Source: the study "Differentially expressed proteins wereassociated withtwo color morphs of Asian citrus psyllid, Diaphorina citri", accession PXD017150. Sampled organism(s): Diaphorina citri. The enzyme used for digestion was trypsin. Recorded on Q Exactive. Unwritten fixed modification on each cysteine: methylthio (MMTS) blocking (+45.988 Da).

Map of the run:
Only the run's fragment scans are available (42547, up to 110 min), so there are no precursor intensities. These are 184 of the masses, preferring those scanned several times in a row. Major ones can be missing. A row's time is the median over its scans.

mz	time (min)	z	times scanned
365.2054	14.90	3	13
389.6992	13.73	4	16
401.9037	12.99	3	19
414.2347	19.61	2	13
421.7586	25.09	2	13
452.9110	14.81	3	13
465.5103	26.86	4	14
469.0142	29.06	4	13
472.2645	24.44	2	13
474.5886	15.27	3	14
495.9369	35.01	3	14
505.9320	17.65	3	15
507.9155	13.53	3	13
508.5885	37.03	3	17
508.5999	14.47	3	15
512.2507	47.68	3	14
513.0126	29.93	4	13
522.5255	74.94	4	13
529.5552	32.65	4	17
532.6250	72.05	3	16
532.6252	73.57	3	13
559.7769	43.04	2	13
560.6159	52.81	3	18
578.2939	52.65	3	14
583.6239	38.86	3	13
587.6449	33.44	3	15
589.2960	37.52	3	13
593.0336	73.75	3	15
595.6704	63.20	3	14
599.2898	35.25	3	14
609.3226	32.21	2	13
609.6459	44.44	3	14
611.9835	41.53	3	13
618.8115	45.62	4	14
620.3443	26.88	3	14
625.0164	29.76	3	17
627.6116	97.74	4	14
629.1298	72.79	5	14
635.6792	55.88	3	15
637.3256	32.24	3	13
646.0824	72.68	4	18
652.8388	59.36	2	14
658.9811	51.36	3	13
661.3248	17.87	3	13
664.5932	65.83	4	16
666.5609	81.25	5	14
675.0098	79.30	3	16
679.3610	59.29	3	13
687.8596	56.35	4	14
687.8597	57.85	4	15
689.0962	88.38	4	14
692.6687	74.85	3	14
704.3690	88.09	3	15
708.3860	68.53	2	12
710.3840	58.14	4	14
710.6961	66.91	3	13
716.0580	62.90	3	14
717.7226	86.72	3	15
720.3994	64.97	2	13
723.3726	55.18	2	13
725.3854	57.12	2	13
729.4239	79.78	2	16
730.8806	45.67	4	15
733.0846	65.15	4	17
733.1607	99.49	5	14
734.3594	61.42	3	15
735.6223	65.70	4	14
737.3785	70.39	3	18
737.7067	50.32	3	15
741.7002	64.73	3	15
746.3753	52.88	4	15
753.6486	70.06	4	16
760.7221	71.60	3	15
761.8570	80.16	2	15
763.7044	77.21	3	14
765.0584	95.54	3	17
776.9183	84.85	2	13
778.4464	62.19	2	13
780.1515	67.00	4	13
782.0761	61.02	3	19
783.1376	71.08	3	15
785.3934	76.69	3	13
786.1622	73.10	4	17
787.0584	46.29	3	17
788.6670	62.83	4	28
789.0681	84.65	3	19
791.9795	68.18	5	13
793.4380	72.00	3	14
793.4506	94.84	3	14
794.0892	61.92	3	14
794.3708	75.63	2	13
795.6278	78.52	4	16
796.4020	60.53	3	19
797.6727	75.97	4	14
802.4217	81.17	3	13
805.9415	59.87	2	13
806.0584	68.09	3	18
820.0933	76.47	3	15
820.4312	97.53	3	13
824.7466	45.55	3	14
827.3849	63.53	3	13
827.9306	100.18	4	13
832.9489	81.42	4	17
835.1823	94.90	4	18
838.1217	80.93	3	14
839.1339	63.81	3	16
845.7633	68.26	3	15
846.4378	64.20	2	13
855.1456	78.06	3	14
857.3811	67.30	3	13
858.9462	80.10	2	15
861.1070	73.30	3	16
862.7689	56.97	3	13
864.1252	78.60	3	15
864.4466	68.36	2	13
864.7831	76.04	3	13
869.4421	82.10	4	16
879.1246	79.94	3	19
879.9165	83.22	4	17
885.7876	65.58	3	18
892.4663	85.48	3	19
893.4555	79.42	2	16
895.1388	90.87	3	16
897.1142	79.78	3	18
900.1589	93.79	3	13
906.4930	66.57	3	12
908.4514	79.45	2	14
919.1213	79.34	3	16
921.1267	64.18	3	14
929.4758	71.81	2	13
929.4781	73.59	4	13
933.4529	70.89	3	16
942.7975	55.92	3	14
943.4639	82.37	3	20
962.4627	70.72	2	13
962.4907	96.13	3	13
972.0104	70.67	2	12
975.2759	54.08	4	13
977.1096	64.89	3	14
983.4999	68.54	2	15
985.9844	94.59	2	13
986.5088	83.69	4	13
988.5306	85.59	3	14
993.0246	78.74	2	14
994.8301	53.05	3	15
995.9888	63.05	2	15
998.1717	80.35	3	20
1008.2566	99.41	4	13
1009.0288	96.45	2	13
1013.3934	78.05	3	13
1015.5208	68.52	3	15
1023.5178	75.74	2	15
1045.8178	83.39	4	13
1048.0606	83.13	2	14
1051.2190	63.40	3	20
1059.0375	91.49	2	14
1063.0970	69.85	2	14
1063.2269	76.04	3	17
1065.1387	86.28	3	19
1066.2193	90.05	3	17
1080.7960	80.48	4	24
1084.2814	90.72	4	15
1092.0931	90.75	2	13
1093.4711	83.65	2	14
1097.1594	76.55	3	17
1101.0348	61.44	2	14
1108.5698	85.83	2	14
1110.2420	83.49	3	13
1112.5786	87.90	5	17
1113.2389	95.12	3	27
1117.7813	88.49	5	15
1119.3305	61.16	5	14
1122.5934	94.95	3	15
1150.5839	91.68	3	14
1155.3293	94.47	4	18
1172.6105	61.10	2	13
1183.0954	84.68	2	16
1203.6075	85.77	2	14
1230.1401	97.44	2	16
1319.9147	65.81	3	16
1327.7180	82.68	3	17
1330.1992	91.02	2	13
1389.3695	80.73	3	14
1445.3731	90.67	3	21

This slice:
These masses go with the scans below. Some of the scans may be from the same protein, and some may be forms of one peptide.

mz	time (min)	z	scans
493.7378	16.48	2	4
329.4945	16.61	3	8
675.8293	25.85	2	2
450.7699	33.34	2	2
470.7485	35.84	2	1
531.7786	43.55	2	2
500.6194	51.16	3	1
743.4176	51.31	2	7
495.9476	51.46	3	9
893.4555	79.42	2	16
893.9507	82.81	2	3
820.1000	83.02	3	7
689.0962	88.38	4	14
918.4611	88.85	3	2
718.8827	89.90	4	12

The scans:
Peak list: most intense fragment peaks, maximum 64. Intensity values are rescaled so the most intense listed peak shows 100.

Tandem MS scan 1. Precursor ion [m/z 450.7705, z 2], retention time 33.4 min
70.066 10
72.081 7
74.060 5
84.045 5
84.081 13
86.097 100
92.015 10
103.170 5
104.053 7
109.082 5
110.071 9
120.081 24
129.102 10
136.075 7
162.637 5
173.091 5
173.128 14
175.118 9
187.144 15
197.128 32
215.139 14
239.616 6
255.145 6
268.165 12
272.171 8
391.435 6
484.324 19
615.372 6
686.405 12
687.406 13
Annotated peaks: 175.118 = y1+ +R; 272.171 = y2+ +P; 484.324 = y4+ +IV; 615.372 = y5+ +M; 686.405 = y6+ +A; 215.139 = b2+ +LT; 255.145 = y2-NH3+; 197.128 = b2-H2O+; 268.165 = b3-H2O+; 187.144 = a2+; 173.091 = internal TA; 70.066 = imm P; 72.081 = imm V; 74.060 = imm T; 86.097 = imm L/I; 104.053 = imm M
Putative IDs: {"LTAMIVPR": "99%"}
Protein: V-type proton ATPase subunit C (LOC103517467, A0A1S4ELA8)

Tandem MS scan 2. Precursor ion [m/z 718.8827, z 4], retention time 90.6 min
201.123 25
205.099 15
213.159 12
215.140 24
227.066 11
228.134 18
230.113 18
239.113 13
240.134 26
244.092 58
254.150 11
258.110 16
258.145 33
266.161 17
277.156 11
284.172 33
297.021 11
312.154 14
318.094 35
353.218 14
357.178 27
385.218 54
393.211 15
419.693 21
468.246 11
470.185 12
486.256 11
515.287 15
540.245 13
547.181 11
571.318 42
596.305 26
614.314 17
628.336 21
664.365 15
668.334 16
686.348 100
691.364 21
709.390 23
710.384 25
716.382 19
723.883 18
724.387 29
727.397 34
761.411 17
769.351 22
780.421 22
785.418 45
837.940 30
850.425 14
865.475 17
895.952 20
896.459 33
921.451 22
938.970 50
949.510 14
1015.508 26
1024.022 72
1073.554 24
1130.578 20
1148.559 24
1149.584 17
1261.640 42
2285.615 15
Annotated peaks: 284.172 = y2+ +HK; 385.218 = y3+ +T; 571.318 = y5+ +SV; 686.348 = y6+ +D; 785.418 = y7+ +V; 393.211 = y7++; 1148.559 = y10+ +DTF; 1261.640 = y11+ +L; 723.883 = y13++ +GK; 780.421 = y14++ +L; 837.940 = y15++ +D; 938.970 = y17++ +SD; 1024.022 = y19++ +GL; 1073.554 = y20++ +V; 258.145 = b3+ +VGT; 486.256 = b5+ +LD; 614.314 = b6+ +Q; 727.397 = b7+ +L; 266.161 = y2-H2O+; 277.156 = y5-H2O++; 668.334 = y6-H2O+; 240.134 = b3-H2O+; 353.218 = b4-H2O+; 468.246 = b5-H2O+; 596.305 = b6-H2O+; 709.390 = b7-H2O+; 865.475 = b9-H2O+; 201.123 = internal LS; 213.159 = internal LV; 215.140 = internal TL; 239.113 = internal TH; 244.092 = internal DQ; 318.094 = internal SDD; 357.178 = internal LDQ; 724.387 = y13++ M+1
Putative IDs: {"VGTLDQLVGLSDDLGKLDTFVDSVTHK": "99%"}
Protein: V-type proton ATPase subunit C (LOC103517467, A0A1S4ELA8)

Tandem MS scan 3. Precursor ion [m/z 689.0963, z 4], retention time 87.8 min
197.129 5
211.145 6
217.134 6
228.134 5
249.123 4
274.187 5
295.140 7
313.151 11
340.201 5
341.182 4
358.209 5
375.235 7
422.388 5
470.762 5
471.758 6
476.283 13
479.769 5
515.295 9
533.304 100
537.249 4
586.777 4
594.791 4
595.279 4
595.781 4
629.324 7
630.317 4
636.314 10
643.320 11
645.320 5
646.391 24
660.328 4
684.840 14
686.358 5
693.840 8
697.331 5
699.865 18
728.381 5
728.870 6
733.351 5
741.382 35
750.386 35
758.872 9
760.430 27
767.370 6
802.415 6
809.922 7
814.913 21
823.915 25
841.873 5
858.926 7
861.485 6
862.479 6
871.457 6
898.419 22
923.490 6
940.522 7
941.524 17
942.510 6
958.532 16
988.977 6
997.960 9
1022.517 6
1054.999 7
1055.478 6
Annotated peaks: 274.187 = y2+ +VR; 375.235 = y3+ +T; 476.283 = y4+ +T; 533.304 = y5+ +G; 646.391 = y6+ +L; 760.430 = y7+ +N; 861.485 = y8+ +T; 958.532 = y9+ +P; 479.769 = y9++; 211.145 = b2+ +LP; 358.209 = b3+ +F; 697.331 = b6+ +SHD; 643.320 = b11++; 699.865 = b12++ +L; 750.386 = b13++ +T; 823.915 = b14++ +F; 898.419 = b15++ +C; 515.295 = y5-H2O+; 940.522 = y9-H2O+; 470.762 = y9-H2O++; 340.201 = b3-H2O+; 741.382 = b13-H2O++; 814.913 = b14-H2O++; 684.840 = parent-NH3++++; 228.134 = internal NL; 249.123 = internal TF; 295.140 = internal PTN-H2O; 313.151 = internal PTN
Putative IDs: {"LPFSHDDRLGFLTFCPTNLGTTVR": "99%"}
Protein: arginine kinase (LOC103508767, A0A3Q0J1H2)

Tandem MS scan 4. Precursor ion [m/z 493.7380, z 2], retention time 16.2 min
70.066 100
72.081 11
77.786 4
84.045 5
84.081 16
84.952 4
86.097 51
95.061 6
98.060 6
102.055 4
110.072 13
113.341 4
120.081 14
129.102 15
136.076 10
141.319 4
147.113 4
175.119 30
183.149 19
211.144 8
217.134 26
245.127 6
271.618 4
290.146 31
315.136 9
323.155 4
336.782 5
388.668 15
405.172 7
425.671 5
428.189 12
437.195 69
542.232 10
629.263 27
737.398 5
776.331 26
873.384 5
Annotated peaks: 175.119 = y1+ +R; 290.146 = y2+ +D; 405.172 = y3+ +D; 542.232 = y4+ +H; 271.618 = y4++; 629.263 = y5+ +S; 315.136 = y5++; 776.331 = y6+ +F; 388.668 = y6++; 873.384 = y7+ +P; 437.195 = y7++; 211.144 = b2+ +LP; 428.189 = y7-H2O++; 183.149 = a2+; 217.134 = internal PF-CO; 245.127 = internal PF; 70.066 = imm P; 86.097 = imm L/I; 110.072 = imm H; 120.081 = imm F
Putative IDs: {"LPFSHDDR": "99%"}
Protein: arginine kinase (LOC103508767, A0A3Q0J1H2)

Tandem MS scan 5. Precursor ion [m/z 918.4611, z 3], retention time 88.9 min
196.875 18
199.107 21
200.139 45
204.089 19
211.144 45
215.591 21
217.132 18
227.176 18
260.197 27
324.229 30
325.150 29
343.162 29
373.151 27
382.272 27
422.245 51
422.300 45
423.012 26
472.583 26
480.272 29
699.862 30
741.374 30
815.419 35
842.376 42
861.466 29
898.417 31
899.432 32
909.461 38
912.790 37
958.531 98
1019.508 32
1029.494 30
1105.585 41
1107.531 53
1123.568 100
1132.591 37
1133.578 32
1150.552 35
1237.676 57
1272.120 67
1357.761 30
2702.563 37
The same neutral mass as scan 3, at another charge. Recurring here: that scan's b2+, b12++, b15++ and y9+.
Annotated peaks: 958.531 = y9+; 1107.531 = y10+ +C; 1272.120 = y22++; 211.144 = b2+ +LP; 699.862 = b12++; 898.417 = b15++ +TFC; 741.374 = b13-H2O++
Putative IDs: {"LPFSHDDRLGFLTFCPTNLGTTVR": "60%", "another sequence or form": "40%"}
Protein: arginine kinase (LOC103508767, A0A3Q0J1H2), if the peptide is right

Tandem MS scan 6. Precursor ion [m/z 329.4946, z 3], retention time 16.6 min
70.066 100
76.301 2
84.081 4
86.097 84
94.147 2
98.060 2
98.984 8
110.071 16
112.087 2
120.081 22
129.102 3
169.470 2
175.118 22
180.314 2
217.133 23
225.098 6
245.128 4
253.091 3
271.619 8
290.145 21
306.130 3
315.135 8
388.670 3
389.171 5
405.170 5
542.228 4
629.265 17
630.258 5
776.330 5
Same neutral mass as scan 4, in a different charge state and at about the same time. The peaks in common include scan 4's y2+, y3+, y4+, y4++, y5+, y5++, y6+ and y6++.
Annotated peaks: 175.118 = y1+ +R; 290.145 = y2+ +D; 405.170 = y3+ +D; 542.228 = y4+ +H; 271.619 = y4++; 629.265 = y5+ +S; 315.135 = y5++; 776.330 = y6+ +F; 388.670 = y6++; 306.130 = y5-H2O++; 217.133 = internal PF-CO; 225.098 = internal SH; 245.128 = internal PF; 253.091 = internal HD; 70.066 = imm P; 86.097 = imm L/I; 110.071 = imm H; 112.087 = imm R-NH3; 120.081 = imm F
Putative IDs: {"LPFSHDDR": "99%"}
Protein: arginine kinase (LOC103508767, A0A3Q0J1H2)

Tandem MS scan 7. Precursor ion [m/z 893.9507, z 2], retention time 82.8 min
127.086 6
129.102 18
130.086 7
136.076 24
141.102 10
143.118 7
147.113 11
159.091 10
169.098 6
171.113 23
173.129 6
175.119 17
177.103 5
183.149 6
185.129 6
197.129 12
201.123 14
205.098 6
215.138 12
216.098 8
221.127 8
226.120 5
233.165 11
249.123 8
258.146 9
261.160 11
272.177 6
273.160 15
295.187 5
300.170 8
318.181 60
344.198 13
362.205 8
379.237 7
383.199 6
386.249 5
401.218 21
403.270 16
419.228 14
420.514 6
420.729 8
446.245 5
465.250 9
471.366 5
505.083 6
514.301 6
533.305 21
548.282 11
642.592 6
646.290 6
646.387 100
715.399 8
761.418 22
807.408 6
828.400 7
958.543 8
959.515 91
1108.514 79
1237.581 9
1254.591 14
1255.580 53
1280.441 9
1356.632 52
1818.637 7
Annotated peaks: 175.119 = y1+ +R; 533.305 = y5+; 646.387 = y6+ +L; 761.418 = y7+ +N(+0.98); 959.515 = y9+ +PT; 1108.514 = y10+ +C; 1255.580 = y11+ +F; 1356.632 = y12+ +T; 171.113 = b2+ +LG; 318.181 = b3+ +F; 1254.591 = b11+; 828.400 = y15-H2O++; 300.170 = b3-H2O+; 514.301 = b5-H2O+; 143.118 = a2+; 173.129 = internal TV-CO; 177.103 = internal GF-CO; 197.129 = internal LT-H2O; 201.123 = internal TV; 205.098 = internal GF; 215.138 = internal LT; 221.127 = internal TF-CO; 233.165 = internal FL-CO; 249.123 = internal TF; 261.160 = internal FL; 344.198 = internal FLT-H2O; 362.205 = internal FLT; 419.228 = internal GFLT
Putative IDs: {"LGFLTFCPTN(+0.98)LGTTVR": "99%"}
Protein: arginine kinase (LOC103508767, A0A3Q0J1H2)

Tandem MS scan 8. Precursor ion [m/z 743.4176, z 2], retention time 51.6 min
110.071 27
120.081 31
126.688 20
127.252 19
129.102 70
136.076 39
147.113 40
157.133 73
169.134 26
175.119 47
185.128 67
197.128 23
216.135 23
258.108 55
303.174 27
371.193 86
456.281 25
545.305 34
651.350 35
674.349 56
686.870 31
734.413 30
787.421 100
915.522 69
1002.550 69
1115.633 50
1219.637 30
Annotated peaks: 175.119 = y1+ +R; 303.174 = y3+ +AG; 545.305 = y5+ +EI; 674.349 = y6+ +E; 787.421 = y7+ +L; 915.522 = y8+ +K; 1002.550 = y9+ +S; 1115.633 = y10+ +L; 651.350 = y12++ +AD; 686.870 = y13++ +A; 185.128 = b2+ +LA; 371.193 = b4+ +AD; 157.133 = a2+; 734.413 = parent-H2O++; 216.135 = internal SK; 258.108 = internal AAD
Putative IDs: {"LAADLSKLEEIAGR": "99%"}
Protein: arginine kinase (LOC103508767, A0A3Q0J1H2)

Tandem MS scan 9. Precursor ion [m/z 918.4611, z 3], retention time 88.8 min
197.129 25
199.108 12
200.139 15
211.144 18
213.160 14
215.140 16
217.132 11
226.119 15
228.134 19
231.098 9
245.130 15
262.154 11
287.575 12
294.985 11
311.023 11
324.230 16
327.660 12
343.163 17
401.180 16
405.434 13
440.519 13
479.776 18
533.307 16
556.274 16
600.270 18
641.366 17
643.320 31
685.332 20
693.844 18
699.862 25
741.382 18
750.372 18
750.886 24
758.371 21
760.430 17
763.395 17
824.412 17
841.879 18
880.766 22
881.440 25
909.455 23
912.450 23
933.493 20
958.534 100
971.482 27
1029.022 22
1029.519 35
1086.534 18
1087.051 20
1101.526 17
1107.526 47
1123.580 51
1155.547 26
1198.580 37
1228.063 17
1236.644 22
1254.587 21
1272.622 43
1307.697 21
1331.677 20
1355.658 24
Same neutral mass as scan 3, at another charge. The peaks in common include that scan's b2+, b11++, b12++, y5+, y7+, y9+ and y9++.
Annotated peaks: 533.307 = y5+; 760.430 = y7+ +NL; 958.534 = y9+ +PT; 479.776 = y9++; 1107.526 = y10+ +C; 1254.587 = y11+ +F; 1355.658 = y12+ +T; 1029.022 = y18++; 1086.534 = y19++ +D; 1198.580 = y21++ +SH; 880.766 = y23+++ +PF; 211.144 = b2+ +LP; 643.320 = b11++; 699.862 = b12++ +L; 741.382 = b13-H2O++; 912.450 = parent-H2O+++; 1029.519 = y18++ M+1
Putative IDs: {"LPFSHDDRLGFLTFCPTNLGTTVR": "90%"}
Protein: arginine kinase (LOC103508767, A0A3Q0J1H2)

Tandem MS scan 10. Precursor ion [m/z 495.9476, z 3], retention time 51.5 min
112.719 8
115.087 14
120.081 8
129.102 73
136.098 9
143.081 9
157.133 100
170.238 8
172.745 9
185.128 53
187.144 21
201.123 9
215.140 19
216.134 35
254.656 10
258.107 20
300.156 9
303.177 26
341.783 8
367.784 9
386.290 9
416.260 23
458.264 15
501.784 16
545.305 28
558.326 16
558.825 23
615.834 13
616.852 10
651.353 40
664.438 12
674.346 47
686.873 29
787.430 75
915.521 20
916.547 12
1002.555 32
The same neutral mass as scan 8, in a different charge state and at about the same time. Recurring here: scan 8's y3+, y5+, y6+, y7+, y8+, y9+, y12++ and y13++.
Annotated peaks: 303.177 = y3+ +AGR; 416.260 = y4+ +I; 545.305 = y5+ +E; 674.346 = y6+ +E; 787.430 = y7+ +L; 915.521 = y8+ +K; 458.264 = y8++; 1002.555 = y9+ +S; 501.784 = y9++; 558.326 = y10++ +L; 615.834 = y11++ +D; 651.353 = y12++ +A; 686.873 = y13++ +A; 185.128 = b2+ +LA; 157.133 = a2+; 115.087 = internal AA-CO; 143.081 = internal AA; 201.123 = internal LS; 216.134 = internal SK; 258.107 = internal AAD; 300.156 = internal ADL
Putative IDs: {"LAADLSKLEEIAGR": "99%"}
Protein: arginine kinase (LOC103508767, A0A3Q0J1H2)

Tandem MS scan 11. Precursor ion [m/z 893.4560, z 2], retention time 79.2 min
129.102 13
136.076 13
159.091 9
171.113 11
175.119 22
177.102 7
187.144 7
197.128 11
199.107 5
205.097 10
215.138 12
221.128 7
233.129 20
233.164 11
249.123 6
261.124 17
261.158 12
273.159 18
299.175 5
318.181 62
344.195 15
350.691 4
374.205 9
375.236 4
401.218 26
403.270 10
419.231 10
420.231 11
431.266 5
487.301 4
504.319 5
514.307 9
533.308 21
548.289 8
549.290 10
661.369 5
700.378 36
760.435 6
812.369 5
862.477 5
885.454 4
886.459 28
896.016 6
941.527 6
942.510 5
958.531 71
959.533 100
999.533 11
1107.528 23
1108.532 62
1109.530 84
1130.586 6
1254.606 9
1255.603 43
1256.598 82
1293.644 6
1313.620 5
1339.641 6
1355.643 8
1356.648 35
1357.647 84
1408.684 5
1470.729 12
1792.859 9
Against scan 7, the neutral mass is about 0.99 Da lighter. Shared peaks include scan 7's b2+, b3+, y1+ and y5+. Moved by the same mass: that scan's y7+ to 760.435, y9+ to 958.531, y10+ to 1107.528, y11+ to 1254.606, y12+ to 1355.643.
Annotated peaks: 175.119 = y1+ +R; 375.236 = y3+ +TV; 533.308 = y5+ +GT; 760.435 = y7+ +NL; 958.531 = y9+ +PT; 1107.528 = y10+ +C; 1254.606 = y11+ +F; 1355.643 = y12+ +T; 171.113 = b2+ +LG; 318.181 = b3+ +F; 431.266 = b4+ +L; 514.307 = b5-H2O+; 661.369 = b6-H2O+; 403.270 = a4+; 419.231 = internal GFLT
Putative IDs: {"LGFLTFCPTNLGTTVR": "99%"}
Protein: arginine kinase (LOC103508767, A0A3Q0J1H2)

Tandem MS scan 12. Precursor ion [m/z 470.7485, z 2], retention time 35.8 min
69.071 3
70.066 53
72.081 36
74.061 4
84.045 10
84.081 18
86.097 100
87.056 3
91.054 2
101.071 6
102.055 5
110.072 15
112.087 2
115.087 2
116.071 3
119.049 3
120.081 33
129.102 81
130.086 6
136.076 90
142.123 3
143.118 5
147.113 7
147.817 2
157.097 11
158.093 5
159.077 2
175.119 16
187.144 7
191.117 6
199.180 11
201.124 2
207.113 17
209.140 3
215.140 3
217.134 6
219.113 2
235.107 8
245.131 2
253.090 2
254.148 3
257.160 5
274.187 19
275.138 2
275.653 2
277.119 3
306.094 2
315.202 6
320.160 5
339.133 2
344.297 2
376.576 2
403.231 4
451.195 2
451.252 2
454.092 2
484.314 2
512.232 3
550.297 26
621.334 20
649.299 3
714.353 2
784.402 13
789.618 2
Annotated peaks: 175.119 = y1+ +R; 274.187 = y2+ +V; 403.231 = y3+ +E; 550.297 = y4+ +F; 275.653 = y4++; 621.334 = y5+ +A; 784.402 = y6+ +Y; 157.097 = b2+ +GV; 320.160 = b3+ +Y; 158.093 = y1-NH3+; 257.160 = y2-NH3+; 649.299 = b6-H2O+; 129.102 = a2+; 191.117 = internal AF-CO; 207.113 = internal YA-CO; 219.113 = internal AF; 235.107 = internal YA; 277.119 = internal FE; 72.081 = imm V; 84.045 = imm E-H2O; 102.055 = imm E; 112.087 = imm R-NH3; 120.081 = imm F; 136.076 = imm Y
Putative IDs: {"GVYAFEVR": "99%"}
Protein: Sterol carrier protein 2 (LOC103505667, A0A3Q0IQ07)

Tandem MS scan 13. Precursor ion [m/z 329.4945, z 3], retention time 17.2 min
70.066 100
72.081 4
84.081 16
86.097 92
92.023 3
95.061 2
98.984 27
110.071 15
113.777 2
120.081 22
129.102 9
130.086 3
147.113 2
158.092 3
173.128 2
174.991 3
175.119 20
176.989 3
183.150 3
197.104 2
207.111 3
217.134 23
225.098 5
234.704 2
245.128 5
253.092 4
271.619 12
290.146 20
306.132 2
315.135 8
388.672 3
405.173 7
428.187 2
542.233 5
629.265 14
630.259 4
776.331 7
Same neutral mass as scan 4, at another charge. The peaks in common include that scan's y2+, y3+, y4+, y4++, y5+, y5++, y6+ and y6++.
Annotated peaks: 175.119 = y1+ +R; 290.146 = y2+ +D; 405.173 = y3+ +D; 542.233 = y4+ +H; 271.619 = y4++; 629.265 = y5+ +S; 315.135 = y5++; 776.331 = y6+ +F; 388.672 = y6++; 158.092 = y1-NH3+; 306.132 = y5-H2O++; 428.187 = y7-H2O++; 183.150 = a2+; 197.104 = internal SH-CO; 217.134 = internal PF-CO; 225.098 = internal SH; 245.128 = internal PF; 253.092 = internal HD; 70.066 = imm P; 86.097 = imm L/I; 110.071 = imm H; 120.081 = imm F
Putative IDs: {"LPFSHDDR": "99%"}
Protein: arginine kinase (LOC103508767, A0A3Q0J1H2)

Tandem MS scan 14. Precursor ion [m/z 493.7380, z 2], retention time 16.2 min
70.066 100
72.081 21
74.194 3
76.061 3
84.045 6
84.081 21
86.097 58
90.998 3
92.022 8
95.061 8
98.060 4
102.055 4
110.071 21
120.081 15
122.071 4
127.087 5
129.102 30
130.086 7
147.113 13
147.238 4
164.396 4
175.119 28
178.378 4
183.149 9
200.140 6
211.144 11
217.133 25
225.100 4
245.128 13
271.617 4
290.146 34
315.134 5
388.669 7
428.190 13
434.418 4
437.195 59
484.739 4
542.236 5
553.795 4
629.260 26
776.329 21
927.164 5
The same precursor as scan 4 and at about the same time. Shared peaks include that scan's y2+, y4+, y4++, y5+, y5++, y6+, y6++ and y7++.
Annotated peaks: 175.119 = y1+ +R; 290.146 = y2+ +D; 542.236 = y4+ +HD; 271.617 = y4++; 629.260 = y5+ +S; 315.134 = y5++; 776.329 = y6+ +F; 388.669 = y6++; 437.195 = y7++ +P; 211.144 = b2+ +LP; 428.190 = y7-H2O++; 183.149 = a2+; 484.739 = parent-H2O++; 217.133 = internal PF-CO; 225.100 = internal SH; 245.128 = internal PF; 70.066 = imm P; 86.097 = imm L/I; 110.071 = imm H; 120.081 = imm F
Putative IDs: {"LPFSHDDR": "99%"}
Protein: arginine kinase (LOC103508767, A0A3Q0J1H2)

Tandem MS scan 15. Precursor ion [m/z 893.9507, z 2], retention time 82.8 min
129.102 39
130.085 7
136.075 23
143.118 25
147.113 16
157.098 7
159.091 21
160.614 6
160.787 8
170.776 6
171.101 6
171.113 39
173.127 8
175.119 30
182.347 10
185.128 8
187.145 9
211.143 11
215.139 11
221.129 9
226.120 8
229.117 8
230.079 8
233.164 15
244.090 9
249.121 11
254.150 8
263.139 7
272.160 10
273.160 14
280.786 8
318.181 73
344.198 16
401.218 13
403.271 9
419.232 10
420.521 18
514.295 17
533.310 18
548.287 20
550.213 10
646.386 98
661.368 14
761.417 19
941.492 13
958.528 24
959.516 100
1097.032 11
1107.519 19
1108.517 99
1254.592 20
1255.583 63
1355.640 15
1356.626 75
Same precursor as scan 7 and at about the same time. Shared peaks include scan 7's y1+, y5+, y6+, y7+, y9+, y10+, y11+ and y12+.
Annotated peaks: 175.119 = y1+ +R; 533.310 = y5+; 646.386 = y6+ +L; 761.417 = y7+ +N(+0.98); 959.516 = y9+ +PT; 1108.517 = y10+ +C; 1255.583 = y11+ +F; 1356.626 = y12+ +T; 171.113 = b2+ +LG; 318.181 = b3+ +F; 1254.592 = b11+; 514.295 = b5-H2O+; 661.368 = b6-H2O+; 143.118 = a2+; 187.145 = internal LT-CO; 215.139 = internal LT; 221.129 = internal TF-CO; 229.117 = internal N(+0.98)L; 249.121 = internal TF; 254.150 = internal LGT-H2O; 272.160 = internal LGT; 419.232 = internal GFLT
Putative IDs: {"LGFLTFCPTN(+0.98)LGTTVR": "99%"}
Protein: arginine kinase (LOC103508767, A0A3Q0J1H2)

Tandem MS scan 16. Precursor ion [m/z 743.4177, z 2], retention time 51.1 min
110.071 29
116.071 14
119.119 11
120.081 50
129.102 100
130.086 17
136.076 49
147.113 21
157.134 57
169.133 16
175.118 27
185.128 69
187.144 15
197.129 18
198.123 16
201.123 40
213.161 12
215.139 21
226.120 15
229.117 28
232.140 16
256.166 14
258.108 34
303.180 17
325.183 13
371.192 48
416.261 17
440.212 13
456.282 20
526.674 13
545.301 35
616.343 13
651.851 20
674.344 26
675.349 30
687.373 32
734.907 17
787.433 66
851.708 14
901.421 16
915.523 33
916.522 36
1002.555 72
Same neutral mass as scan 10, at another charge and at about the same time. The peaks in common include scan 10's b2+, y3+, y4+, y5+, y6+, y7+, y8+ and y9+.
Annotated peaks: 175.118 = y1+ +R; 232.140 = y2+ +G; 303.180 = y3+ +A; 416.261 = y4+ +I; 545.301 = y5+ +E; 674.344 = y6+ +E; 787.433 = y7+ +L; 915.523 = y8+ +K; 1002.555 = y9+ +S; 185.128 = b2+ +LA; 256.166 = b3+ +A; 371.192 = b4+ +D; 157.134 = a2+; 734.907 = parent-NH3++; 201.123 = internal LS; 229.117 = internal DL; 258.108 = internal AAD; 916.522 = y8+ M+1
Putative IDs: {"LAADLSKLEEIAGR": "99%"}
Protein: arginine kinase (LOC103508767, A0A3Q0J1H2)

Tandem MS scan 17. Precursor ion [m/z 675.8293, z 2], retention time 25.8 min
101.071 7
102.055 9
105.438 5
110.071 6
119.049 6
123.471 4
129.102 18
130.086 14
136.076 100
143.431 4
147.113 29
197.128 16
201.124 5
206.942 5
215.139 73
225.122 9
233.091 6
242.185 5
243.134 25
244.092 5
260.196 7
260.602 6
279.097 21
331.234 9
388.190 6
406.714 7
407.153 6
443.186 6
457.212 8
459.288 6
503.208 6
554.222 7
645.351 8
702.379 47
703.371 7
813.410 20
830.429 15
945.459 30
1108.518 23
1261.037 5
Annotated peaks: 147.113 = y1+ +K; 260.196 = y2+ +I; 331.234 = y3+ +A; 459.288 = y4+ +Q; 645.351 = y6+ +GE; 702.379 = y7+ +G; 830.429 = y8+ +Q; 945.459 = y9+ +D; 1108.518 = y10+ +Y; 243.134 = b2+ +EL; 129.102 = y1-H2O+; 130.086 = y1-NH3+; 242.185 = y2-H2O+; 813.410 = y8-NH3+; 406.714 = y8-H2O++; 225.122 = b2-H2O+; 388.190 = b3-H2O+; 503.208 = b4-H2O+; 102.055 = a1+; 215.139 = a2+; 244.092 = internal DQ; 279.097 = internal YD; 407.153 = internal YDQ; 101.071 = imm Q; 136.076 = imm Y
Putative IDs: {"ELYDQGGEQAIK": "99%"}
Protein: DnaJ homolog subfamily A member 1 isoform X1 (LOC103513585, A0A1S3D8R7)

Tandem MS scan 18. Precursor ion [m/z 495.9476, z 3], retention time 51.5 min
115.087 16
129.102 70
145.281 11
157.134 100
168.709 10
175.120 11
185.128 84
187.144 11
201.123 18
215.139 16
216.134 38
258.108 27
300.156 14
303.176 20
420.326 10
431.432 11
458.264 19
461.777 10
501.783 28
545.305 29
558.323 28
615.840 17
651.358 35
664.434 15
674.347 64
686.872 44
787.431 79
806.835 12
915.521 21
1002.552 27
The same precursor as scan 10 and at about the same time. Recurring here: scan 10's y8+, y8++, y9+, y9++, y10++, y11++, y12++ and y13++.
Annotated peaks: 175.120 = y1+ +R; 303.176 = y3+ +AG; 545.305 = y5+ +EI; 674.347 = y6+ +E; 787.431 = y7+ +L; 915.521 = y8+ +K; 458.264 = y8++; 1002.552 = y9+ +S; 501.783 = y9++; 558.323 = y10++ +L; 615.840 = y11++ +D; 651.358 = y12++ +A; 686.872 = y13++ +A; 185.128 = b2+ +LA; 157.134 = a2+; 201.123 = internal LS; 216.134 = internal SK; 258.108 = internal AAD; 300.156 = internal ADL
Putative IDs: {"LAADLSKLEEIAGR": "99%"}
Protein: arginine kinase (LOC103508767, A0A3Q0J1H2)

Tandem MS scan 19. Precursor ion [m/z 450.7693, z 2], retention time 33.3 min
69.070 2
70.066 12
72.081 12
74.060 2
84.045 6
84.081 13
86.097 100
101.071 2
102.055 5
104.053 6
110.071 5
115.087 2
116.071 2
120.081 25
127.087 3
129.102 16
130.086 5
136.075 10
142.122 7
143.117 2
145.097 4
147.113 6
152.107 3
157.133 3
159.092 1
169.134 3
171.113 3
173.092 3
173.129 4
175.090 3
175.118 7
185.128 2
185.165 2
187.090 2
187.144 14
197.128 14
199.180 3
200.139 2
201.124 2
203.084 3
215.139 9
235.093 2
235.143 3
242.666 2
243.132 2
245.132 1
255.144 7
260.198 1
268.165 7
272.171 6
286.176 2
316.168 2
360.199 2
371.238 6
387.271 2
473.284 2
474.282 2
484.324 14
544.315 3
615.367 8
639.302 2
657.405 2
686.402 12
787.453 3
The same precursor as scan 1 and at about the same time. The peaks in common include that scan's b2+, y1+, y2+, y4+, y5+ and y6+.
Annotated peaks: 175.118 = y1+ +R; 272.171 = y2+ +P; 371.238 = y3+ +V; 484.324 = y4+ +I; 242.666 = y4++; 615.367 = y5+ +M; 686.402 = y6+ +A; 787.453 = y7+ +T; 215.139 = b2+ +LT; 286.176 = b3+ +A; 255.144 = y2-NH3+; 197.128 = b2-H2O+; 268.165 = b3-H2O+; 187.144 = a2+; 145.097 = internal TA-CO; 173.092 = internal TA; 175.090 = internal AM-CO; 203.084 = internal AM; 245.132 = internal MI; 316.168 = internal AMI; 70.066 = imm P; 72.081 = imm V; 74.060 = imm T; 86.097 = imm L/I; 104.053 = imm M
Putative IDs: {"LTAMIVPR": "99%"}
Protein: V-type proton ATPase subunit C (LOC103517467, A0A1S4ELA8)

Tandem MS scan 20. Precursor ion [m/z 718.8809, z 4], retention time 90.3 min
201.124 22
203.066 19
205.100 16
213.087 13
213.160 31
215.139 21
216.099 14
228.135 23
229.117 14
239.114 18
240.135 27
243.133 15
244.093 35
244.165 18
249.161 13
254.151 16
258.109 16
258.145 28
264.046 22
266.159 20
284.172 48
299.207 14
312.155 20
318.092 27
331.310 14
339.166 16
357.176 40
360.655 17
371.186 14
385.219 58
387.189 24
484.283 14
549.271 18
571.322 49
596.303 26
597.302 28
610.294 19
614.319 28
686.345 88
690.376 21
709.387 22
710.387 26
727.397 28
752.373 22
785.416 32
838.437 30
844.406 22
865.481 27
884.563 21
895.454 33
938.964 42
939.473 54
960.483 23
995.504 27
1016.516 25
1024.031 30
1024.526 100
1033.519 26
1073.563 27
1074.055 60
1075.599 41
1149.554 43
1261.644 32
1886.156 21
The same precursor as scan 2 and at about the same time. Shared peaks include scan 2's y3+, y5+, y6+, y7+, y11+, y17++, y19++ and y20++.
Annotated peaks: 284.172 = y2+ +HK; 385.219 = y3+ +T; 484.283 = y4+ +V; 571.322 = y5+ +S; 686.345 = y6+ +D; 785.416 = y7+ +V; 1033.519 = y9+ +TF; 1261.644 = y11+ +LD; 895.454 = y16++; 597.302 = y16+++; 938.964 = y17++ +S; 995.504 = y18++ +L; 1024.031 = y19++ +G; 1073.563 = y20++ +V; 258.145 = b3+ +VGT; 614.319 = b6+ +LDQ; 727.397 = b7+ +L; 266.159 = y2-H2O+; 1016.516 = y9-NH3+; 240.135 = b3-H2O+; 596.303 = b6-H2O+; 709.387 = b7-H2O+; 865.481 = b9-H2O+; 201.124 = internal LS; 203.066 = internal SD; 213.160 = internal LV; 215.139 = internal TL; 216.099 = internal DQ-CO; 229.117 = internal LD; 239.114 = internal TH; 244.093 = internal DQ; 299.207 = internal LGK; 318.092 = internal SDD; 357.176 = internal LDQ; 387.189 = internal GTLD; 939.473 = y17++ M+1; 1074.055 = y20++ M+1
Putative IDs: {"VGTLDQLVGLSDDLGKLDTFVDSVTHK": "99%"}
Protein: V-type proton ATPase subunit C (LOC103517467, A0A1S4ELA8)

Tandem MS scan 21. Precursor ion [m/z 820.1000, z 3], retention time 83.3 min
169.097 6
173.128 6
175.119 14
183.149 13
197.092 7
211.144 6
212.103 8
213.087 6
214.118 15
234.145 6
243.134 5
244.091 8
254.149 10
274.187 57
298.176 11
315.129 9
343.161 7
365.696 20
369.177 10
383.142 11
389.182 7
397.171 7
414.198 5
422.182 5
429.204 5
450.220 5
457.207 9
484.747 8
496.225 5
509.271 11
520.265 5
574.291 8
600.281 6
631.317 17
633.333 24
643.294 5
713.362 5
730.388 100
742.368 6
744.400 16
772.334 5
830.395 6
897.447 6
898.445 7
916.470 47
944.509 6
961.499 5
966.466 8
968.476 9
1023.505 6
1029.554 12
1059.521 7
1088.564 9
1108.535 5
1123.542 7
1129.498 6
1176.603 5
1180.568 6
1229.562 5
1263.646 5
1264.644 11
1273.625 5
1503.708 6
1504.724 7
Annotated peaks: none
Putative IDs: no confident match

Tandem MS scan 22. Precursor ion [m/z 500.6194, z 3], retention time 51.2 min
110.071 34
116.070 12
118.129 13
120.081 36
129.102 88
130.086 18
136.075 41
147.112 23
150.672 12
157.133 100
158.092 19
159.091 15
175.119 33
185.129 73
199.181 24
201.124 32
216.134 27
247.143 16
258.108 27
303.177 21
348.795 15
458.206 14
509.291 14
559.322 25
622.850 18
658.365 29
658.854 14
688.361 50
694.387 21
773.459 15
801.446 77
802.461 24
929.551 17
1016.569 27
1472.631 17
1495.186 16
Compared with scan 10, this peptide measures about 14.02 Da heavier. Recurring here: scan 10's b2+ and y3+. Shifted by that mass: that scan's y5+ to 559.322, y6+ to 688.361, y7+ to 801.446, y8+ to 929.551, y9+ to 1016.569.
Annotated peaks: 175.119 = y1+ +R; 303.177 = y3+ +AG; 559.322 = y5+ +E(+14.02)I; 688.361 = y6+ +E; 801.446 = y7+ +L; 929.551 = y8+ +K; 1016.569 = y9+ +S; 622.850 = y11++ +DL; 658.365 = y12++ +A; 185.129 = b2+ +LA; 158.092 = y1-NH3+; 157.133 = a2+; 201.124 = internal LS; 216.134 = internal SK; 258.108 = internal AAD
Putative IDs: {"LAADLSKLEE(+14.02)IAGR": "85%", "another sequence or form": "15%"}
Protein: arginine kinase (LOC103508767, A0A3Q0J1H2)

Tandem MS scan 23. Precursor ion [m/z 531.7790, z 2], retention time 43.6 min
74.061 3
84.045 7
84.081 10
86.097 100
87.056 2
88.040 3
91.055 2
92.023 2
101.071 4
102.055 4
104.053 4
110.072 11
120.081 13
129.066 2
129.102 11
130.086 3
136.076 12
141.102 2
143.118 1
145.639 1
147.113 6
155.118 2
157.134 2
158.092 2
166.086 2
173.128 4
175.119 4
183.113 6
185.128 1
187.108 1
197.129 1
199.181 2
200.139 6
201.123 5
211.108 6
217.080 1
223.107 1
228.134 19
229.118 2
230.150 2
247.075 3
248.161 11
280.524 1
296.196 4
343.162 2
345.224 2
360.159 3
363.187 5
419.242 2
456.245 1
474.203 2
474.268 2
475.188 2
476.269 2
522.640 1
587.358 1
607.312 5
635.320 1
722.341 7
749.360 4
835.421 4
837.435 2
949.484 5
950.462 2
Annotated peaks: 147.113 = y1+ +K; 248.161 = y2+ +T; 363.187 = y3+ +D; 476.269 = y4+ +L; 607.312 = y5+ +M; 722.341 = y6+ +D; 835.421 = y7+ +I; 228.134 = b2+ +IN; 456.245 = b4+ +ID; 129.102 = y1-H2O+; 130.086 = y1-NH3+; 230.150 = y2-H2O+; 211.108 = b2-NH3+; 200.139 = a2+; 201.123 = internal ID-CO; 217.080 = internal DT; 229.118 = internal ID; 247.075 = internal DM; 343.162 = internal NID; 360.159 = internal IDM; 474.203 = internal NIDM; 475.188 = internal DMLD; 74.061 = imm T; 84.081 = imm K-NH3; 86.097 = imm L/I; 87.056 = imm N; 88.040 = imm D; 104.053 = imm M
Putative IDs: {"INIDMLDTK": "99%"}
Protein: V-type proton ATPase subunit C (LOC103517467, A0A1S4ELA8)

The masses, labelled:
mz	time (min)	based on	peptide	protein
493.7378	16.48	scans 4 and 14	LPFSHDDR	arginine kinase (A0A3Q0J1H2)
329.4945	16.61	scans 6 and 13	LPFSHDDR	arginine kinase (A0A3Q0J1H2)
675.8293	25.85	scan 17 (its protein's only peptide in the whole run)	ELYDQGGEQAIK	DnaJ homolog subfamily A member 1 isoform X1 (A0A1S3D8R7) (rests on one peptide)
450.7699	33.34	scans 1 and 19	LTAMIVPR	V-type proton ATPase subunit C (A0A1S4ELA8)
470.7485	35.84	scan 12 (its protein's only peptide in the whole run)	GVYAFEVR	Sterol carrier protein 2 (A0A3Q0IQ07) (rests on one peptide)
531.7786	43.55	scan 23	INIDMLDTK	V-type proton ATPase subunit C (A0A1S4ELA8)
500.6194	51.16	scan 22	LAADLSKLEE(+14.02)IAGR	arginine kinase (A0A3Q0J1H2)
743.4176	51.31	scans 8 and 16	LAADLSKLEEIAGR	arginine kinase (A0A3Q0J1H2)
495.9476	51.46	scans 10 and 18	LAADLSKLEEIAGR	arginine kinase (A0A3Q0J1H2)
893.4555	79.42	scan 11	LGFLTFCPTNLGTTVR	arginine kinase (A0A3Q0J1H2)
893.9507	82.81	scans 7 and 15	LGFLTFCPTN(+0.98)LGTTVR	arginine kinase (A0A3Q0J1H2)
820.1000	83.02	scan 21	unknown	-
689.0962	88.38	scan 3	LPFSHDDRLGFLTFCPTNLGTTVR	arginine kinase (A0A3Q0J1H2)
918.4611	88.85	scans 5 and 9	LPFSHDDRLGFLTFCPTNLGTTVR	arginine kinase (A0A3Q0J1H2)
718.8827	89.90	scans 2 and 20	VGTLDQLVGLSDDLGKLDTFVDSVTHK	V-type proton ATPase subunit C (A0A1S4ELA8)

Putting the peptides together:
- Scans 1, 2, 19, 20 and 23: 3 peptides of V-type proton ATPase subunit C (LOC103517467, A0A1S4ELA8). These scans cover residues 45-71, 204-211 and 376-384 of its 386 residues.
- Scans 3, 4, 6, 7, 8, 9, 10, 11, 13, 14, 15, 16, 18 and 22: 4 peptides of arginine kinase (LOC103508767, A0A3Q0J1H2). These scans cover residues 287-310 and 320-333 of its 339 residues. Scan 5 may belong here too.